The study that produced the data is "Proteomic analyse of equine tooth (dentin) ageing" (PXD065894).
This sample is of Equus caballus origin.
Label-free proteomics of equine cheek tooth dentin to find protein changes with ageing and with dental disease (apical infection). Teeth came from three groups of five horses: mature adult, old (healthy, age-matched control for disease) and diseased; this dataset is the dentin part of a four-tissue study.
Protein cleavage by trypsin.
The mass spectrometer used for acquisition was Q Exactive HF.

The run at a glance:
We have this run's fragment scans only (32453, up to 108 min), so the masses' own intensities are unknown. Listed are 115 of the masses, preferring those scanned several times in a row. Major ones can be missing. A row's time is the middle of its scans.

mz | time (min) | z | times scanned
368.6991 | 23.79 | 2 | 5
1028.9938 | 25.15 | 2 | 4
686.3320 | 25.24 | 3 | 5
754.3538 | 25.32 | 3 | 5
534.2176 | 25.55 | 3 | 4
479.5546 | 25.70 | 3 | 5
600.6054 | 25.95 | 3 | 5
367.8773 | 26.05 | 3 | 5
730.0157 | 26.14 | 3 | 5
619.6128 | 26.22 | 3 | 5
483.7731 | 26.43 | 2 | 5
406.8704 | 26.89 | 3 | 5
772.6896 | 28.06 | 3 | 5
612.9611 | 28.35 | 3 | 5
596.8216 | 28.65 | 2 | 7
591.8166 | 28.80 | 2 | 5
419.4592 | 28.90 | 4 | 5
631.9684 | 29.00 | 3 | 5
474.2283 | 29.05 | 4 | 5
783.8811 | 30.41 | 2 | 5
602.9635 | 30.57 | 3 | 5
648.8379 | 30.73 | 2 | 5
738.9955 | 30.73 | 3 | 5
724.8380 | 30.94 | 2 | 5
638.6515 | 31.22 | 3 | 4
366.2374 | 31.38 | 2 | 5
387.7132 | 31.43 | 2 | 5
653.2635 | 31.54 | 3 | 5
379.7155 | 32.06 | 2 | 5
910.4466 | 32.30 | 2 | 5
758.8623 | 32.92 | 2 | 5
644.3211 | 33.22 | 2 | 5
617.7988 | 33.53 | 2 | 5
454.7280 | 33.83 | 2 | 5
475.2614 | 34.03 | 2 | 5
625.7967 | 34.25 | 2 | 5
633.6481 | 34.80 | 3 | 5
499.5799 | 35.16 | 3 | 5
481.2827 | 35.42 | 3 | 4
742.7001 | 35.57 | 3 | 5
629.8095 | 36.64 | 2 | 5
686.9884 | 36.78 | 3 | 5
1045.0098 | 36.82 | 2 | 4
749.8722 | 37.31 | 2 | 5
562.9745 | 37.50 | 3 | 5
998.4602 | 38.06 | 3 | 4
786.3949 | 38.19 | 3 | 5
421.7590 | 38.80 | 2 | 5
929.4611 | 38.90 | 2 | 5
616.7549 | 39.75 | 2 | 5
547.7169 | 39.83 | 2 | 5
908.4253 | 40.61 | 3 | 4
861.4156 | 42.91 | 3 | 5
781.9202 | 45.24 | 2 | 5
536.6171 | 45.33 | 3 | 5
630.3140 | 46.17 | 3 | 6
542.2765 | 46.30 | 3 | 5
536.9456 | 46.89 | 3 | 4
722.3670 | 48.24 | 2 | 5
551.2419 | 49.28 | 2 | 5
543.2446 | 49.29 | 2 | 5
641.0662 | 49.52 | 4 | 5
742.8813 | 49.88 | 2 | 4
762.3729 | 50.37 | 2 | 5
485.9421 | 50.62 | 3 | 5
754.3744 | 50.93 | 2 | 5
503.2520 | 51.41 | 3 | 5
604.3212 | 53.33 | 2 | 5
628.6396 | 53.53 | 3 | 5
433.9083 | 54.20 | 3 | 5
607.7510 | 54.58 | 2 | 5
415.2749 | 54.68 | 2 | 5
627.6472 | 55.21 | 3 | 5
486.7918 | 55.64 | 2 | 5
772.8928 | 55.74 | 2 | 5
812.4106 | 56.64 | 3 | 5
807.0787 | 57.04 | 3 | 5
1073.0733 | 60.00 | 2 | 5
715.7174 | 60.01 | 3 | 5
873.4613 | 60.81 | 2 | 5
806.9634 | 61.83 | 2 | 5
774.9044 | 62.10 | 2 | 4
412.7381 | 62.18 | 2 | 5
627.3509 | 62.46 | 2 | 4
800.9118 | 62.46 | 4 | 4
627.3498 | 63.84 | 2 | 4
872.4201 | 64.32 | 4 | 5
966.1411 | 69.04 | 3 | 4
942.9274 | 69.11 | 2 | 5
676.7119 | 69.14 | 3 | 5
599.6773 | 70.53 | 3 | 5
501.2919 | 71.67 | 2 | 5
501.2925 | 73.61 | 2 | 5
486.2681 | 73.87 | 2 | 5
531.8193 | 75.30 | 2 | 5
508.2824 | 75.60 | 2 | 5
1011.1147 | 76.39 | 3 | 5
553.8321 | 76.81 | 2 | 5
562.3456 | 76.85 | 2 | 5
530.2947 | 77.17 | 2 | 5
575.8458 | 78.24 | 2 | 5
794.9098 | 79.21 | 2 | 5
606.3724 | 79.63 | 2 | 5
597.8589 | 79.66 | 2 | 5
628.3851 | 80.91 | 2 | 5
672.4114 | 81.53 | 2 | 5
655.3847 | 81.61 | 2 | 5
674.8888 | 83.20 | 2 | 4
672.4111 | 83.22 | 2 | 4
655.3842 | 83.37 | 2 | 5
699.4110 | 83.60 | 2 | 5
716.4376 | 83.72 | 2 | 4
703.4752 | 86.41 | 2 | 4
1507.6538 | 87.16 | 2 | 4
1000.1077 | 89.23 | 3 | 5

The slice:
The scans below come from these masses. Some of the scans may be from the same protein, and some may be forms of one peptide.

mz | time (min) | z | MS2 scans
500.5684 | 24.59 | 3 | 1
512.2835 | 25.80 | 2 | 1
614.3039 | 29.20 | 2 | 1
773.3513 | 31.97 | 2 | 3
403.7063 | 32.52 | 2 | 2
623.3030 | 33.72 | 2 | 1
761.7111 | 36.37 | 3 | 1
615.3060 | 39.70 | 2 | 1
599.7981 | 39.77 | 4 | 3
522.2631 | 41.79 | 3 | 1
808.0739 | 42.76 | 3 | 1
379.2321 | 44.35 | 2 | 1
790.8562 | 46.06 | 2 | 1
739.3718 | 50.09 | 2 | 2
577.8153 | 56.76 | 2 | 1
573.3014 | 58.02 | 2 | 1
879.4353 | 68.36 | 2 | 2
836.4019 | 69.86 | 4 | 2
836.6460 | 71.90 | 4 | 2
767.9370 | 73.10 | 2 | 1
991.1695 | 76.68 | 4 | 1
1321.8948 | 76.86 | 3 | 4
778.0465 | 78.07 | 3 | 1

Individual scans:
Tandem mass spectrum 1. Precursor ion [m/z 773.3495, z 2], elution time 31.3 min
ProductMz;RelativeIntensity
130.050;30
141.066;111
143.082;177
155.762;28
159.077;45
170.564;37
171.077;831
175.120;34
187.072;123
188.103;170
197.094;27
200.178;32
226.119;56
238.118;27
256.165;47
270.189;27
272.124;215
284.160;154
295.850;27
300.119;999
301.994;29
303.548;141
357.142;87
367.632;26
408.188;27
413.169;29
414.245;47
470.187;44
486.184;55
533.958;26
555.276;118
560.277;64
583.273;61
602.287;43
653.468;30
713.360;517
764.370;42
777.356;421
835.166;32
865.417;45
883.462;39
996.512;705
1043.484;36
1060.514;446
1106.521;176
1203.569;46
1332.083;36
Sequence: GEP[Oxidation]GEP[Oxidation]GLP[Oxidation]GEVGM[Oxidation]R [low]
Peak annotations: b3 300.119; y10-CH4SO 996.512; y7-CH4SO 713.360; y10 1060.514; y7 777.356; a3 272.124; int P[Oxidation]GL 284.160; b2 187.072; b4 357.142; int P[Oxidation]GEP[Oxidation]GL 583.273; b5 486.184; y4-CH4SO 414.245; a2 159.077; int P[Oxidation]GEP[Oxidation]G 470.187; y9-CH4SO 883.462; y10-NH3 1043.484; y1 175.120; int P[Oxidation]GEP[Oxidation] 413.169

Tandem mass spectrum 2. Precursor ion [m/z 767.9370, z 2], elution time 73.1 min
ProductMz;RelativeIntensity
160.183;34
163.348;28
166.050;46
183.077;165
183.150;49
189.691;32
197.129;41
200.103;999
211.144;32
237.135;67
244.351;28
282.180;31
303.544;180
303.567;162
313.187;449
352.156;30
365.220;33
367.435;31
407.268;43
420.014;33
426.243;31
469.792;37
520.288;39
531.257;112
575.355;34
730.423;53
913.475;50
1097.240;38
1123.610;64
Sequence: AQLVPLPVSVHVEF [medium]
Peak annotations: b2 200.103; b3 313.187; b2-NH3 183.077; y4 531.257; int VH 237.135; y10 1123.610; y8 913.475; int PL-CO 183.150; int VPLP 407.268; int VP 197.129; int PVSVH 520.288; int PL 211.144

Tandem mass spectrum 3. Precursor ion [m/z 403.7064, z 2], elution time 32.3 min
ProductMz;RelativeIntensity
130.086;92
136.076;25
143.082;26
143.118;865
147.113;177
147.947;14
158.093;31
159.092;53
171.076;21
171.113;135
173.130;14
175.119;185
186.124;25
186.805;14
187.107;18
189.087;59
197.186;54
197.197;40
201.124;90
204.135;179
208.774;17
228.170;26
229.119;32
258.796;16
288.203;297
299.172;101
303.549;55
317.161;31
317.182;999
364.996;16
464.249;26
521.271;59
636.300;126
Sequence: GLDGFP[Oxidation]GK [fairly high]
Peak annotations: y3 317.182; a2 143.118; y2 204.135; y1 147.113; b2 171.113; y6 636.300; y3-H2O 299.172; y1-NH3 130.086; int LD-CO 201.124; y5 521.271; int LD 229.119; y4 464.249; int P[Oxidation]G-CO 143.082; y2-H2O 186.124; int P[Oxidation]G 171.076; y2-NH3 187.107

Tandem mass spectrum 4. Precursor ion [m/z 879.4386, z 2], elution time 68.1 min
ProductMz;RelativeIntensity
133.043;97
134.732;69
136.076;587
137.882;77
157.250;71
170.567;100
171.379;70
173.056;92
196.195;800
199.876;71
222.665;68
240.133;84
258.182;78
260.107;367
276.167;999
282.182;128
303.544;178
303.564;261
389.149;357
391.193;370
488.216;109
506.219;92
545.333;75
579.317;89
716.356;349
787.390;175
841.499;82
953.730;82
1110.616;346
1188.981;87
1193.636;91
Sequence: VC[Carbamidomethyl]LDC[Carbamidomethyl]PLLAPLN[Deamidated]DTR [high]
Peak annotations: y2 276.167; y3 391.193; b2 260.107; int C[Carbamidomethyl]LD 389.149; y6 716.356; y10 1110.616; y7 787.390; int LAP 282.182; b4 488.216; imm(C(cam)) 133.043; y4 506.219

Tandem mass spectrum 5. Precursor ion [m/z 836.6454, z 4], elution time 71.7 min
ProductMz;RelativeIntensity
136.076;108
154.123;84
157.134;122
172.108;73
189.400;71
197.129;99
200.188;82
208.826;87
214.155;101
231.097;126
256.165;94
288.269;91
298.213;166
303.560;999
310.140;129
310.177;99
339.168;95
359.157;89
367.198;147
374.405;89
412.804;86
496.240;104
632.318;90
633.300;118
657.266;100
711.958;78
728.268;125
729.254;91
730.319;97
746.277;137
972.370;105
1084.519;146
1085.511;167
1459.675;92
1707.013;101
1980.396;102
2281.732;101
Sequence: QLNC[Carbamidomethyl]DDPETEQAALLAVDYINSHIHQ[Deamidated]GYK [medium]; else QLNC[Carbamidomethyl]DDPETEQAALLAVDYIN[Deamidated]SHIHQGYK [very low]
Peak annotations under the best match: int ALL 298.213; y3 367.198; y9 1084.519; b6 746.277; b6-H2O 728.268; y5 633.300; imm(Y) 136.076; b8 972.370; y4 496.240; a2 214.155; y2 310.177; b3-NH3 339.168; int AAL 256.165; b6-NH3 729.254; int TEQ 359.157

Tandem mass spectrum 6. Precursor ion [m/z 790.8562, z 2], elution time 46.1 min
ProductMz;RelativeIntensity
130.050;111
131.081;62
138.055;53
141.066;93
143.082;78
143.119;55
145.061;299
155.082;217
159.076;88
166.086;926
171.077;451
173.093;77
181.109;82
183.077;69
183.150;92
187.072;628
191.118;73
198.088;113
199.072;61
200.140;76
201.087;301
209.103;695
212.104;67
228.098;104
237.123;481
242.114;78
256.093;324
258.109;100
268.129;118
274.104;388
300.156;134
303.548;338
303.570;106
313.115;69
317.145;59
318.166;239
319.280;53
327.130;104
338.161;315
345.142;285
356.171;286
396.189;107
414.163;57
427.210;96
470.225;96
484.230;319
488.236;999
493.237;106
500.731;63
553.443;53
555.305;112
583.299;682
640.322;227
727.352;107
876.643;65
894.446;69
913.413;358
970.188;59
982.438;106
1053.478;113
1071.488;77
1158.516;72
Sequence: HAFAGVGSGESASGEAF [high]
Peak annotations: y1 166.086; b2 209.103; b6 583.299; int GE 187.072; y2 237.123; int SGE 274.104; b10 913.413; int SGE-H2O 256.093; b5 484.230; b3-H2O 338.161; int EA 201.087; int GS 145.061; b3 356.171; int GESA 345.142; b7 640.322; b12-H2O 1053.478; a6 555.305; b8 727.352; b11-H2O 982.438; int GEA 258.109; b4 427.210; int SA-H2O 141.066; int SA 159.076; a2 181.109; int EA-CO 173.093; b12 1071.488; b13 1158.516; int EA-H2O 183.077; b11++ 500.731; int SA-CO 131.081

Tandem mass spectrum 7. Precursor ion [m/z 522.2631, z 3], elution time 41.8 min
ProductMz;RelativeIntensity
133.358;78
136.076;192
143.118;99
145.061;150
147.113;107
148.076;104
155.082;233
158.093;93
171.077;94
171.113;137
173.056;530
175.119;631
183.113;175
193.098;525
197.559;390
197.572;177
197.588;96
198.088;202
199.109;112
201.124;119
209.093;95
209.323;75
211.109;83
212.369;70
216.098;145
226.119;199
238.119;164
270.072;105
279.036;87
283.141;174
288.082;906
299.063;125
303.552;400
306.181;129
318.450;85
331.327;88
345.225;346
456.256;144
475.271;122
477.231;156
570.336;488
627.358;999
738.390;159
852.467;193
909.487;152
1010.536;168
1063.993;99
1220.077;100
Sequence: DGDIGPTGPQGPQGLR [high]
Peak annotations: y6 627.358; b3 288.082; y1 175.119; b2 173.056; y5 570.336; y3 345.225; int GP 155.082; int PQ 226.119; y8 852.467; int GPQ 283.141; y10 1010.536; y7-NH3 738.390; y9 909.487; a2 145.061; y4-NH3 456.256; int IG 171.113; int PT 199.109; b3-H2O 270.072; int IG-CO 143.118; y1-NH3 158.093

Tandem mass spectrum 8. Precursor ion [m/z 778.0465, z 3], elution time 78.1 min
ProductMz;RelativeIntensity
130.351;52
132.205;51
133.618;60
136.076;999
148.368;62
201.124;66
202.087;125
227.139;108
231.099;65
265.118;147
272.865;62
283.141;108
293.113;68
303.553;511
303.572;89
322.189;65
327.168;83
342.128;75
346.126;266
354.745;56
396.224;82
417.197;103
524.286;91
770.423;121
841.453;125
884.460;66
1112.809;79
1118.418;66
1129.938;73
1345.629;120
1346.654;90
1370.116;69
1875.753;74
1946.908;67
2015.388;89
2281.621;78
Sequence: TEDVFPQGLPDEYAFVTTFR [fairly high]
Peak annotations: imm(Y) 136.076; b3 346.126; int EY-CO 265.118; y7 841.453; y6 770.423; int PQG 283.141; y4 524.286; int PQGL 396.224; int EY 293.113; int VT 201.124; b2 231.099; y2 322.189

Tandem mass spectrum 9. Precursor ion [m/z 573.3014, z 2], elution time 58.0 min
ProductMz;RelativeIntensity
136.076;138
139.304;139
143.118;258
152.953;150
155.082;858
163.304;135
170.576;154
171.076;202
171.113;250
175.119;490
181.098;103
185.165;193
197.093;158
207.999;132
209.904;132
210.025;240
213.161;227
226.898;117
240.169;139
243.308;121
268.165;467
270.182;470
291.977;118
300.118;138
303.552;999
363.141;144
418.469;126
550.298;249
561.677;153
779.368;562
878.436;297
Sequence: GPLVNDLFDR [high]
Peak annotations: b2 155.082; y6 779.368; y1 175.119; b3 268.165; y7 878.436; y4 550.298; a3 240.169

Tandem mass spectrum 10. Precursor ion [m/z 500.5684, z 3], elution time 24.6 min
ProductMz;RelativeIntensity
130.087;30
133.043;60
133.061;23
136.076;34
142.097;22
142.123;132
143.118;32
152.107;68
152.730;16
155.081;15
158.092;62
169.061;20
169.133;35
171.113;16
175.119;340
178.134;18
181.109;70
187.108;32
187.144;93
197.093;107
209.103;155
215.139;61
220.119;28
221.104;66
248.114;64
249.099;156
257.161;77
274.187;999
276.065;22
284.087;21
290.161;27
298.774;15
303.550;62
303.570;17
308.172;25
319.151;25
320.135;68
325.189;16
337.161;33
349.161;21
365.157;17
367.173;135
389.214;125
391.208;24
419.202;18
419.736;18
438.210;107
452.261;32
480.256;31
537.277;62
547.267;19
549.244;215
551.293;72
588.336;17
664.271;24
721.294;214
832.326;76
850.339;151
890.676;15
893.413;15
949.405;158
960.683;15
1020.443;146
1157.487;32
Sequence: LTQHAVEGDC[Carbamidomethyl]DVR [high]
Peak annotations: y2 274.187; y1 175.119; y4 549.244; y6 721.294; y8 949.405; int HA 209.103; y7 850.339; y9 1020.443; int TQH 367.173; y3 389.214; int TQHA 438.210; a2 187.144; y2-NH3 257.161; y7-H2O 832.326; b5 551.293; int HA-CO 181.109; y1-NH3 158.092; b2 215.139; imm(C(cam)) 133.043; int QHA 337.161; int AV-CO 143.118; a4 452.261; b4 480.256; int HAV 308.172; y5 664.271; int DC[Carbamidomethyl] 276.065; int TQH-H2O 349.161; int AV 171.113; b3-H2O 325.189

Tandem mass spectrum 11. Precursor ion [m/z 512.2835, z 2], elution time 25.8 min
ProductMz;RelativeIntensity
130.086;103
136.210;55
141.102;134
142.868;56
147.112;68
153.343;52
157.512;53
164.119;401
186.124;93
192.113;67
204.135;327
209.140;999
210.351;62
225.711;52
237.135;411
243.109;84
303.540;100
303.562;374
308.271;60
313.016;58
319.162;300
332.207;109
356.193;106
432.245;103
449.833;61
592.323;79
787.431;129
Sequence: HVLNQIDK[Carbamidomethyl] [low]; else HVLNQID[Carbamidomethyl]K [very low]
Peak annotations under the best match: a2 209.140; b2 237.135; y1 204.135; y2 319.162; y6 787.431; b3-H2O 332.207; int LNQ 356.193; y3 432.245; y1-H2O 186.124; int NQ 243.109; b5 592.323

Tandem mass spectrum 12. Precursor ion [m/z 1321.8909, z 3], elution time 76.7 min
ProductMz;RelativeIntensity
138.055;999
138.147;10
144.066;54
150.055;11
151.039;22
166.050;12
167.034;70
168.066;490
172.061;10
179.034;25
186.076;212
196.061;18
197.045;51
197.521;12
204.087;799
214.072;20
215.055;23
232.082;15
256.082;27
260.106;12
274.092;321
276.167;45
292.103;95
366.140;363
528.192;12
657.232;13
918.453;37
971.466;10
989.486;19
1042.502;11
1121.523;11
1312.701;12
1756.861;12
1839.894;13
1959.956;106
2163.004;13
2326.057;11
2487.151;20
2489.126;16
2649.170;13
Sequence: VC[Carbamidomethyl]LDC[Carbamidomethyl]PLLAPLN[Glycan:HexNAc4Hex5NeuAc2]DTR isolated at M+2 [fairly high]
Peak annotations: oxonium HexNAc fragment 138.055; oxonium HexNAc 204.087; oxonium HexNAc-2H2O 168.066; oxonium HexHexNAc 366.140; oxonium NeuAc-H2O 274.092; oxonium HexNAc-H2O 186.076; Y1 1959.956; oxonium NeuAc 292.103; oxonium HexNAc fragment 144.066; y2 276.167; Y4 2487.151; oxonium HexHexNAcNeuAc 657.232; Y5 2649.170; Y2 2163.004; Y0 1756.861; b2 260.106; oxonium Hex2HexNAc 528.192; b9 1042.502; b8 971.466

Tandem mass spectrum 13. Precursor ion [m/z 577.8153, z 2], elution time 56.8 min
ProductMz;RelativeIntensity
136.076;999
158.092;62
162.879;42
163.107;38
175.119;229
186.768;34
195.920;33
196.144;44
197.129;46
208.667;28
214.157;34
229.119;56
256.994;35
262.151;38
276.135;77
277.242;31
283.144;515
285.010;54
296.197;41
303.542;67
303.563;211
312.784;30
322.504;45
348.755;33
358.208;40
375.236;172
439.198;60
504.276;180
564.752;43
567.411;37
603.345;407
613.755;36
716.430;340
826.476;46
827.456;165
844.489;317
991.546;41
Sequence: YFQLVEISR [high]
Peak annotations: imm(Y) 136.076; a2 283.144; y5 603.345; y6 716.430; y7 844.489; y1 175.119; y4 504.276; y3 375.236; y7-NH3 827.456; int FQ 276.135; y1-NH3 158.092; b3 439.198; int VE 229.119; y7-H2O 826.476; y3-NH3 358.208; y2 262.151

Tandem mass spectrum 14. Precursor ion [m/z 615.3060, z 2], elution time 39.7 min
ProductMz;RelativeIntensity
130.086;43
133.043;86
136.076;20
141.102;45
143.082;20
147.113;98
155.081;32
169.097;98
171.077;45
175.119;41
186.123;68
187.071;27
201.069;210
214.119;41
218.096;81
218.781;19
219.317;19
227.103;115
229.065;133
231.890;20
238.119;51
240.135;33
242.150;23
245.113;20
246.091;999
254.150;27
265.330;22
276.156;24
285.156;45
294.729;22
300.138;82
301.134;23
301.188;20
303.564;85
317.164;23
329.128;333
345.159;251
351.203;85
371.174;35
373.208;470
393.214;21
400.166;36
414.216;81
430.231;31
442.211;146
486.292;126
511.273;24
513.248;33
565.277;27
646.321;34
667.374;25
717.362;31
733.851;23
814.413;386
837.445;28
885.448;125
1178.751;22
Sequence: MNVAPAC[Carbamidomethyl]LPEK [high]
Peak annotations: b2 246.091; y3 373.208; y7 814.413; int PAC[Carbamidomethyl] 329.128; b3 345.159; int PAC[Carbamidomethyl]L 442.211; b2-NH3 229.065; y4 486.292; y8 885.448; int PE 227.103; y1 147.113; int AP 169.097; imm(C(cam)) 133.043; a2 218.096; int NV-CO 186.123; int AP-CO 141.102; int NVA 285.156; y1-NH3 130.086; int NV 214.119; int APAC[Carbamidomethyl] 400.166; int C[Carbamidomethyl]LP 371.174; y5 646.321; int APA 240.135; b5 513.248; y6 717.362; y2 276.156; a3 317.164

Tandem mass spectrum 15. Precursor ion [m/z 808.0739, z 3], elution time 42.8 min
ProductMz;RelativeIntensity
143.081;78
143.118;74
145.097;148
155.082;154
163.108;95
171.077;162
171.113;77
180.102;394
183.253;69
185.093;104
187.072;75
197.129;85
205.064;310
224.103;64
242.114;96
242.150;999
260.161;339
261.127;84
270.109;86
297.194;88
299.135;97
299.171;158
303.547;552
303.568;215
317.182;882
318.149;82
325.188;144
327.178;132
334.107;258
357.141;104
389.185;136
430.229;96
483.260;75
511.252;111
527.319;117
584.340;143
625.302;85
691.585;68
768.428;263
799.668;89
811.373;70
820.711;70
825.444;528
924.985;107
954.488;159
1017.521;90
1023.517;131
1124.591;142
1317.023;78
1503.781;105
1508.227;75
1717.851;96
Sequence: AGLM[Oxidation]GEP[Oxidation]GRP[Oxidation]GQVGLEGPSGPIGP[Oxidation]K [very low]
Peak annotations: b3 242.150; y3 317.182; y9 825.444; y2 260.161; int M[Oxidation]G 205.064; y8 768.428; int M[Oxidation]GE 334.107; int P[Oxidation]G 171.077; y10 954.488; y3-H2O 299.171; int GP 155.082; b4-CH4SO 325.188; y6 584.340; y12 1124.591; b4 389.185; int P[Oxidation]GR 327.178; y5 527.319; b6-CH4SO 511.252; y16-H2O 1503.781; int GEP[Oxidation]G 357.141; int PS 185.093; int P[Oxidation]GQ 299.135; int GPS 242.114; y21++ 1017.521; int P[Oxidation]GRP[Oxidation]GQ 625.302; int LM[Oxidation] 261.127; int GLM[Oxidation] 318.149; int P[Oxidation]G-CO 143.081; int GL 171.113; int GE 187.072; int GL-CO 143.118; int GPS-H2O 224.103

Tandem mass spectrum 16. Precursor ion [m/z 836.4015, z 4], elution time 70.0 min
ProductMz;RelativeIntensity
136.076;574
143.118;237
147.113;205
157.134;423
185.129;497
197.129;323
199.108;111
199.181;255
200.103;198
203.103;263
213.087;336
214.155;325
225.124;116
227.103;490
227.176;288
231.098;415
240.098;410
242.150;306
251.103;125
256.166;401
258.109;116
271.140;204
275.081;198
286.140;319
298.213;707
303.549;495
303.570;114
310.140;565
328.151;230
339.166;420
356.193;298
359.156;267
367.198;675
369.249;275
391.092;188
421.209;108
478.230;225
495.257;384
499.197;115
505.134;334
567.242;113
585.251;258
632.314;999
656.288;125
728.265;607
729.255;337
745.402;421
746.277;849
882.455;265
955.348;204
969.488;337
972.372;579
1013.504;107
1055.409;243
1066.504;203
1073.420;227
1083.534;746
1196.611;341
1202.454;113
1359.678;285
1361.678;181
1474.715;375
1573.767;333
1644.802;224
Sequence: QLNC[Carbamidomethyl]DDPETEQAALLAVDYINSHIHQGYK [high]
Peak annotations: y5 632.314; b6 746.277; y9 1083.534; int ALL 298.213; y3 367.198; b6-H2O 728.265; b8 972.372; imm(Y) 136.076; int PET-H2O 310.140; int AL 185.129; int PE 227.103; int AL-CO 157.134; y6 745.402; b3-NH3 339.166; int ET 231.098; int EQ-H2O 240.098; int AAL 256.166; y4 495.257; y12 1474.715; y10 1196.611; b6-NH3 729.255; y8 969.488; int DP 213.087; int NC[Carbamidomethyl]DD 505.134; y13 1573.767; a2 214.155; int AVD 286.140; b2 242.150; b3 356.193; int LL 227.176; y11 1359.678; int AALL 369.249; int TEQ 359.156; y7 882.455; int ET-CO 203.103; int PETEQ 585.251; int LL-CO 199.181; b9-H2O 1055.409; int PET 328.151; b9 1073.420; y4-NH3 478.230; y14 1644.802; y1 147.113; int QAA 271.140; b8-NH3 955.348; y9-NH3 1066.504; int NC[Carbamidomethyl] 275.081; int QA 200.103; int C[Carbamidomethyl]DD 391.092; int PETEQA 656.288; int EQ 258.109; b2-NH3 225.124; b4-NH3 499.197; b10 1202.454; int PE-CO 199.108

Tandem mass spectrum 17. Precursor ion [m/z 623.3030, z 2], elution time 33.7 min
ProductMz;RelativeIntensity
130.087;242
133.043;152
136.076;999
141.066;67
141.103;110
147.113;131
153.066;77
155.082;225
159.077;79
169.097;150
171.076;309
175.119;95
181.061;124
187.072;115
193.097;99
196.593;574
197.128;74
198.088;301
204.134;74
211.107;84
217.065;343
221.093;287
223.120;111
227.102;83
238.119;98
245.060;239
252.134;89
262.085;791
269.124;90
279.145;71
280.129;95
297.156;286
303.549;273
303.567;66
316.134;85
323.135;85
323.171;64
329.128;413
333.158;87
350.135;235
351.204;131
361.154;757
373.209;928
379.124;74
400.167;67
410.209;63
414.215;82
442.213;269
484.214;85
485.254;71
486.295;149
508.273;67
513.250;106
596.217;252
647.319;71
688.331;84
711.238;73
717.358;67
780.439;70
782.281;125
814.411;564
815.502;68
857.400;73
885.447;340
Against scan 14, this peptide measures about 15.99 Da heavier. Recurring here: scan 14's y1, y3, y4, y6, y7 and y8. Moved by the same mass: that scan's b2 to 262.085, b3 to 361.154.
Sequence: M[Oxidation]NVAPAC[Carbamidomethyl]LPEK [high]
Peak annotations: y3 373.209; b2 262.085; b3 361.154; y7 814.411; int PAC[Carbamidomethyl] 329.128; y8 885.447; b2-CH4SO 198.088; b3-CH4SO 297.156; int PAC[Carbamidomethyl]L 442.213; y1-NH3 130.087; b2-NH3 245.060; imm(C(cam)) 133.043; y4 486.295; y1 147.113; a3 333.158; y6 717.358; int APAC[Carbamidomethyl] 400.167

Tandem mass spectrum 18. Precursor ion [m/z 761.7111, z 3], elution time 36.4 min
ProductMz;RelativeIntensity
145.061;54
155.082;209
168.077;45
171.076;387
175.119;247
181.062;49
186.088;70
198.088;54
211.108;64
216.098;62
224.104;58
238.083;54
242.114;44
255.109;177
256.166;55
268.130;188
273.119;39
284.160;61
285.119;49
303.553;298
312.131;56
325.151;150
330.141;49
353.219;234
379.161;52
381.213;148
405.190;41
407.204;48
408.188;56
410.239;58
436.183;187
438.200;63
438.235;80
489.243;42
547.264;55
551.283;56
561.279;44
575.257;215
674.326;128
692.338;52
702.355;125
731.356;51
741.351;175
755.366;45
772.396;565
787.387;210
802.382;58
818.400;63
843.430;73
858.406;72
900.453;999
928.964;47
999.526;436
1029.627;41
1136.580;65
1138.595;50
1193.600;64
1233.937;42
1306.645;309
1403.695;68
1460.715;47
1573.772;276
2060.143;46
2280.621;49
Sequence: GSQGPP[Oxidation]GLP[Oxidation]GPP[Oxidation]GHVGAP[Oxidation]GLQGER [medium]
Peak annotations: y9 900.453; y7 772.396; y10 999.526; int P[Oxidation]G 171.076; y13 1306.645; y16 1573.772; y1 175.119; int P[Oxidation]GPP[Oxidation]GH 575.257; y16++ 787.387; int GP 155.082; int GPP[Oxidation] 268.130; b3-H2O 255.109; int GPP[Oxidation]G 325.151; int PP[Oxidation]GL 381.213; y14++ 702.355; y8 843.430; int QG 186.088; y14 1403.695; y11 1136.580; y12 1193.600; int PP[Oxidation] 211.108; int P[Oxidation]GPP[Oxidation]G 438.200; int SQ 216.098; int P[Oxidation]GL 284.160; b4-H2O 312.131; int PP[Oxidation]GLP[Oxidation]G 551.283; int SQ-H2O 198.088; b2 145.061; b15++ 692.338; b4 330.141; int P[Oxidation]GHV 407.204; y19++ 928.964; y15 1460.715; y7-NH3 755.366; int PP[Oxidation]GHVG 561.279; int GAP[Oxidation] 242.114; y4 489.243; int PP[Oxidation]GH 405.190; b3 273.119

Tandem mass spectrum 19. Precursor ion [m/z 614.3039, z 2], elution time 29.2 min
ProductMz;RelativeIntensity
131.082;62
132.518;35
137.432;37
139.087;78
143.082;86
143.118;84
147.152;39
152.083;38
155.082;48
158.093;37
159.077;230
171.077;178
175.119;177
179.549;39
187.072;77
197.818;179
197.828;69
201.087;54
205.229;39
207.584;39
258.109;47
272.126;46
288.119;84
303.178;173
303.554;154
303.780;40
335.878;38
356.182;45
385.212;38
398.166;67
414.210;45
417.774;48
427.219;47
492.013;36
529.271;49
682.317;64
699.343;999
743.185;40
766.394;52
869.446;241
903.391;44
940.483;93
Sequence: TGEAGLP[Oxidation]GPEGAR [medium]
Peak annotations: b8 699.343; y9 869.446; b2 159.077; int P[Oxidation]G 171.077; y1 175.119; y3 303.178; y10 940.483; int P[Oxidation]G-CO 143.082; b3 288.119; int GE 187.072; b5-H2O 398.166; y7-NH3 682.317; a2 131.082; int EA 201.087; b6 529.271; int GP 155.082; int GEA 258.109; y4-H2O 414.210; y1-NH3 158.093

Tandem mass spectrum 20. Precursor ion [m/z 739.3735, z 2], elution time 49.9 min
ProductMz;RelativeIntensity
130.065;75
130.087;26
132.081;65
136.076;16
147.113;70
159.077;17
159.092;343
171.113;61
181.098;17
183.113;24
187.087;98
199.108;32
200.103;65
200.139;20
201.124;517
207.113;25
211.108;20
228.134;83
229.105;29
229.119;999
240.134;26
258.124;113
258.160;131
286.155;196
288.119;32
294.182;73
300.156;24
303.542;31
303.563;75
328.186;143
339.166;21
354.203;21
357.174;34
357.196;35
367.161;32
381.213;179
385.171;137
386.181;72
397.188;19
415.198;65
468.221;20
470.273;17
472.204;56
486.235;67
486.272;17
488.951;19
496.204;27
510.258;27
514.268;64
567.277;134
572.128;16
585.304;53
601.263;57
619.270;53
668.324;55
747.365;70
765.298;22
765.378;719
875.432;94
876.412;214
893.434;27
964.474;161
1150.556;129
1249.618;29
Sequence: VQ[Deamidated]VWAQPTGESFK [high]
Peak annotations: b2 229.119; y7 765.378; a2 201.124; imm(W) 159.092; y8-NH3 876.412; int VW 286.155; y3 381.213; y9 964.474; b3 328.186; int PTGE 385.171; y5 567.277; int VW-CO 258.160; y10 1150.556; int WA 258.124; y8-H2O 875.432; y2 294.182; int WAQ 386.181; y1 147.113; y7-H2O 747.365; int Q[Deamidated]VWA 486.235; int AQ 200.103; int Q[Deamidated]VW 415.198; b4 514.268; int PT-CO 171.113; int PTGES 472.204; y6 668.324; b5 585.304; int PTGESF 619.270; int TGE 288.119; int PT 199.108; y11 1249.618; y8 893.434; y4 510.258; y1-NH3 130.087; b2-H2O 211.108; int PT-H2O 181.098; a4 486.272; int TG 159.077

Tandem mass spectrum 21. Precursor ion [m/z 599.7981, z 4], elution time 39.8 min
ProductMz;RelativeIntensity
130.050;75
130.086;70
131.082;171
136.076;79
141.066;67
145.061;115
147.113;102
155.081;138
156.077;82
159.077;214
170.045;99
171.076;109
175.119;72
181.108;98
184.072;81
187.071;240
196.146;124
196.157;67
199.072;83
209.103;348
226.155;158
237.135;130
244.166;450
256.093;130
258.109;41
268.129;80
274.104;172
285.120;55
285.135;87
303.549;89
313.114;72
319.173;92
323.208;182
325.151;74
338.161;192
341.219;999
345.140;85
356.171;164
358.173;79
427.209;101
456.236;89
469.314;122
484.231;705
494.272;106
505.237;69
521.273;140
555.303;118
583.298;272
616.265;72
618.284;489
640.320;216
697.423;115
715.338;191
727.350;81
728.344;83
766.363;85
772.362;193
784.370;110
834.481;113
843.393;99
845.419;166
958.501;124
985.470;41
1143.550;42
Against scan 6, this peptide measures about 815.47 Da heavier. Shared peaks include that scan's b2, b3, b4, b5, b6, b7 and b8.
Sequence: HAFAGVGSGESASGEAFHVEKPPK [high]
Peak annotations: y3 341.219; b5 484.231; y2 244.166; b2 209.103; b6 583.298; int GE 187.071; b7 640.320; int SA 159.077; b3-H2O 338.161; y3-H2O 323.208; int SGE 274.104; int SA-CO 131.082; b3 356.171; y2-H2O 226.155; int HV 237.135; int SGE-H2O 256.093; y4 469.314; a6 555.303; int GS 145.061; y6 697.423; y7 834.481; b9 784.370; int HVEK 494.272; y1 147.113; b4 427.209; a2 181.108; a5 456.236; int FH 285.135; int GESA 345.140; b9-H2O 766.363; b8 727.350; y1-NH3 130.086; int SA-H2O 141.066; int GEA 258.109

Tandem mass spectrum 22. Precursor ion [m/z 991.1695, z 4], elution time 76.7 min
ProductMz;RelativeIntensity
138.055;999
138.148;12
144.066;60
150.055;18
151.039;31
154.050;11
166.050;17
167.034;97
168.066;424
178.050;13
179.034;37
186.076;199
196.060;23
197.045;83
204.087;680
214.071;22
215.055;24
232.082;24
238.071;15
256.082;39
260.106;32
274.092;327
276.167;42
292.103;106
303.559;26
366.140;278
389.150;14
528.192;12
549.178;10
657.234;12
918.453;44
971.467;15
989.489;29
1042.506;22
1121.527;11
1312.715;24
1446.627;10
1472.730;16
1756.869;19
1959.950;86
Sequence: VC[Carbamidomethyl]LDC[Carbamidomethyl]PLLAPLN[Glycan:HexNAc4Hex5NeuAc2]DTR [fairly high]
Peak annotations: oxonium HexNAc fragment 138.055; oxonium HexNAc 204.087; oxonium HexNAc-2H2O 168.066; oxonium NeuAc-H2O 274.092; oxonium HexHexNAc 366.140; oxonium HexNAc-H2O 186.076; oxonium NeuAc 292.103; Y1 1959.950; oxonium HexNAc fragment 144.066; y2 276.167; b2 260.106; b9 1042.506; Y0 1756.869; b8 971.467; int C[Carbamidomethyl]LD 389.150; oxonium HexHexNAcNeuAc 657.234; oxonium Hex2HexNAc 528.192; b10-H2O 1121.527; int C[Carbamidomethyl]LDC[Carbamidomethyl] 549.178

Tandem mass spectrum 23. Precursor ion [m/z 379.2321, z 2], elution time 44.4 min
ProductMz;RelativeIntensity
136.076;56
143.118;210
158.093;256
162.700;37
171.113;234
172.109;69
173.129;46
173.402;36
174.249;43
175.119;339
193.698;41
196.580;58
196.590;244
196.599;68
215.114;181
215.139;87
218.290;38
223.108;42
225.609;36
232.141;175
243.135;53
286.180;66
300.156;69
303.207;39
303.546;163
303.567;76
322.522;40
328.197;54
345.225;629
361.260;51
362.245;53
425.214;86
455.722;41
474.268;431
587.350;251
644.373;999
Sequence: AVLELGR [fairly high]
Peak annotations: y3 345.225; y4 474.268; y1 175.119; y1-NH3 158.093; y5 587.350; b2 171.113; a2 143.118; y2-NH3 215.114; y2 232.141; int LE-CO 215.139; int ELG 300.156; y3-NH3 328.197; int LE 243.135

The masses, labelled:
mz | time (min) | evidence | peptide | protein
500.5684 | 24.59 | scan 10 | LTQHAVEGDC[Carbamidomethyl]DVR | AHSG
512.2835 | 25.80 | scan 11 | HVLNQIDK[Carbamidomethyl] (only a guess) | AHSG, if the peptide is right
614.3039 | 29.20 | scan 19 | TGEAGLP[Oxidation]GPEGAR (uncertain) | COL22A1, if the peptide is right
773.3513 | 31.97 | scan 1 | GEP[Oxidation]GEP[Oxidation]GLP[Oxidation]GEVGM[Oxidation]R (only a guess) | COL22A1, if the peptide is right
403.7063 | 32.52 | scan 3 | GLDGFP[Oxidation]GK | COL22A1
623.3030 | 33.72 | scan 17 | M[Oxidation]NVAPAC[Carbamidomethyl]LPEK | F10
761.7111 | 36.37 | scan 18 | GSQGPP[Oxidation]GLP[Oxidation]GPP[Oxidation]GHVGAP[Oxidation]GLQGER (uncertain) | COL22A1, if the peptide is right
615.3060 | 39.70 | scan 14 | MNVAPAC[Carbamidomethyl]LPEK | F10
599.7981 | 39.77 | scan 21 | HAFAGVGSGESASGEAFHVEKPPK | AHSG
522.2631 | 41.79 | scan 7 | DGDIGPTGPQGPQGLR | COL22A1
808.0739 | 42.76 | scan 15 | AGLM[Oxidation]GEP[Oxidation]GRP[Oxidation]GQVGLEGPSGPIGP[Oxidation]K (only a guess) | COL22A1, if the peptide is right
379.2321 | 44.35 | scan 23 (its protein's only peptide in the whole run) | AVLELGR | PIDD1 (rests on one peptide)
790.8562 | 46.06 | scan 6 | HAFAGVGSGESASGEAF | AHSG
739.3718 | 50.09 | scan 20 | VQ[Deamidated]VWAQPTGESFK | AHSG
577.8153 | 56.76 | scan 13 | YFQLVEISR | AHSG
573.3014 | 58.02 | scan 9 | GPLVNDLFDR | COL22A1
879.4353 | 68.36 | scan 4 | VC[Carbamidomethyl]LDC[Carbamidomethyl]PLLAPLN[Deamidated]DTR | AHSG
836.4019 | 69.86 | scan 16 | QLNC[Carbamidomethyl]DDPETEQAALLAVDYINSHIHQGYK | AHSG
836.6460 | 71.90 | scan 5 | QLNC[Carbamidomethyl]DDPETEQAALLAVDYINSHIHQ[Deamidated]GYK (site uncertain) | AHSG
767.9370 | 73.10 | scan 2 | AQLVPLPVSVHVEF (uncertain) | AHSG, if the peptide is right
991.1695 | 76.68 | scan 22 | VC[Carbamidomethyl]LDC[Carbamidomethyl]PLLAPLN[Glycan:HexNAc4Hex5NeuAc2]DTR | AHSG
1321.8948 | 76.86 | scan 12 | VC[Carbamidomethyl]LDC[Carbamidomethyl]PLLAPLN[Glycan:HexNAc4Hex5NeuAc2]DTR isolated at M+2 | AHSG
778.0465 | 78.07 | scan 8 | TEDVFPQGLPDEYAFVTTFR | COL22A1

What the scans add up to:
- Scans 3, 7, 8 and 9: 4 peptides of Collagen type XXII alpha 1 chain (COL22A1, A0A9L0R018). These scans cover residues 290-309, 362-371, 609-616 and 1292-1307 of its 1610 residues. Scans 1, 15, 18 and 19 may belong here too.
- Scans 4, 5, 6, 10, 12, 13, 16, 20, 21 and 22: 7 peptides of Alpha-2-HS-glycoprotein (AHSG, A0A5F5Q0V8). These scans cover residues 29-57, 66-78, 104-116, 144-158, 178-186 and 314-337 of its 363 residues. Scans 2 and 11 may belong here too.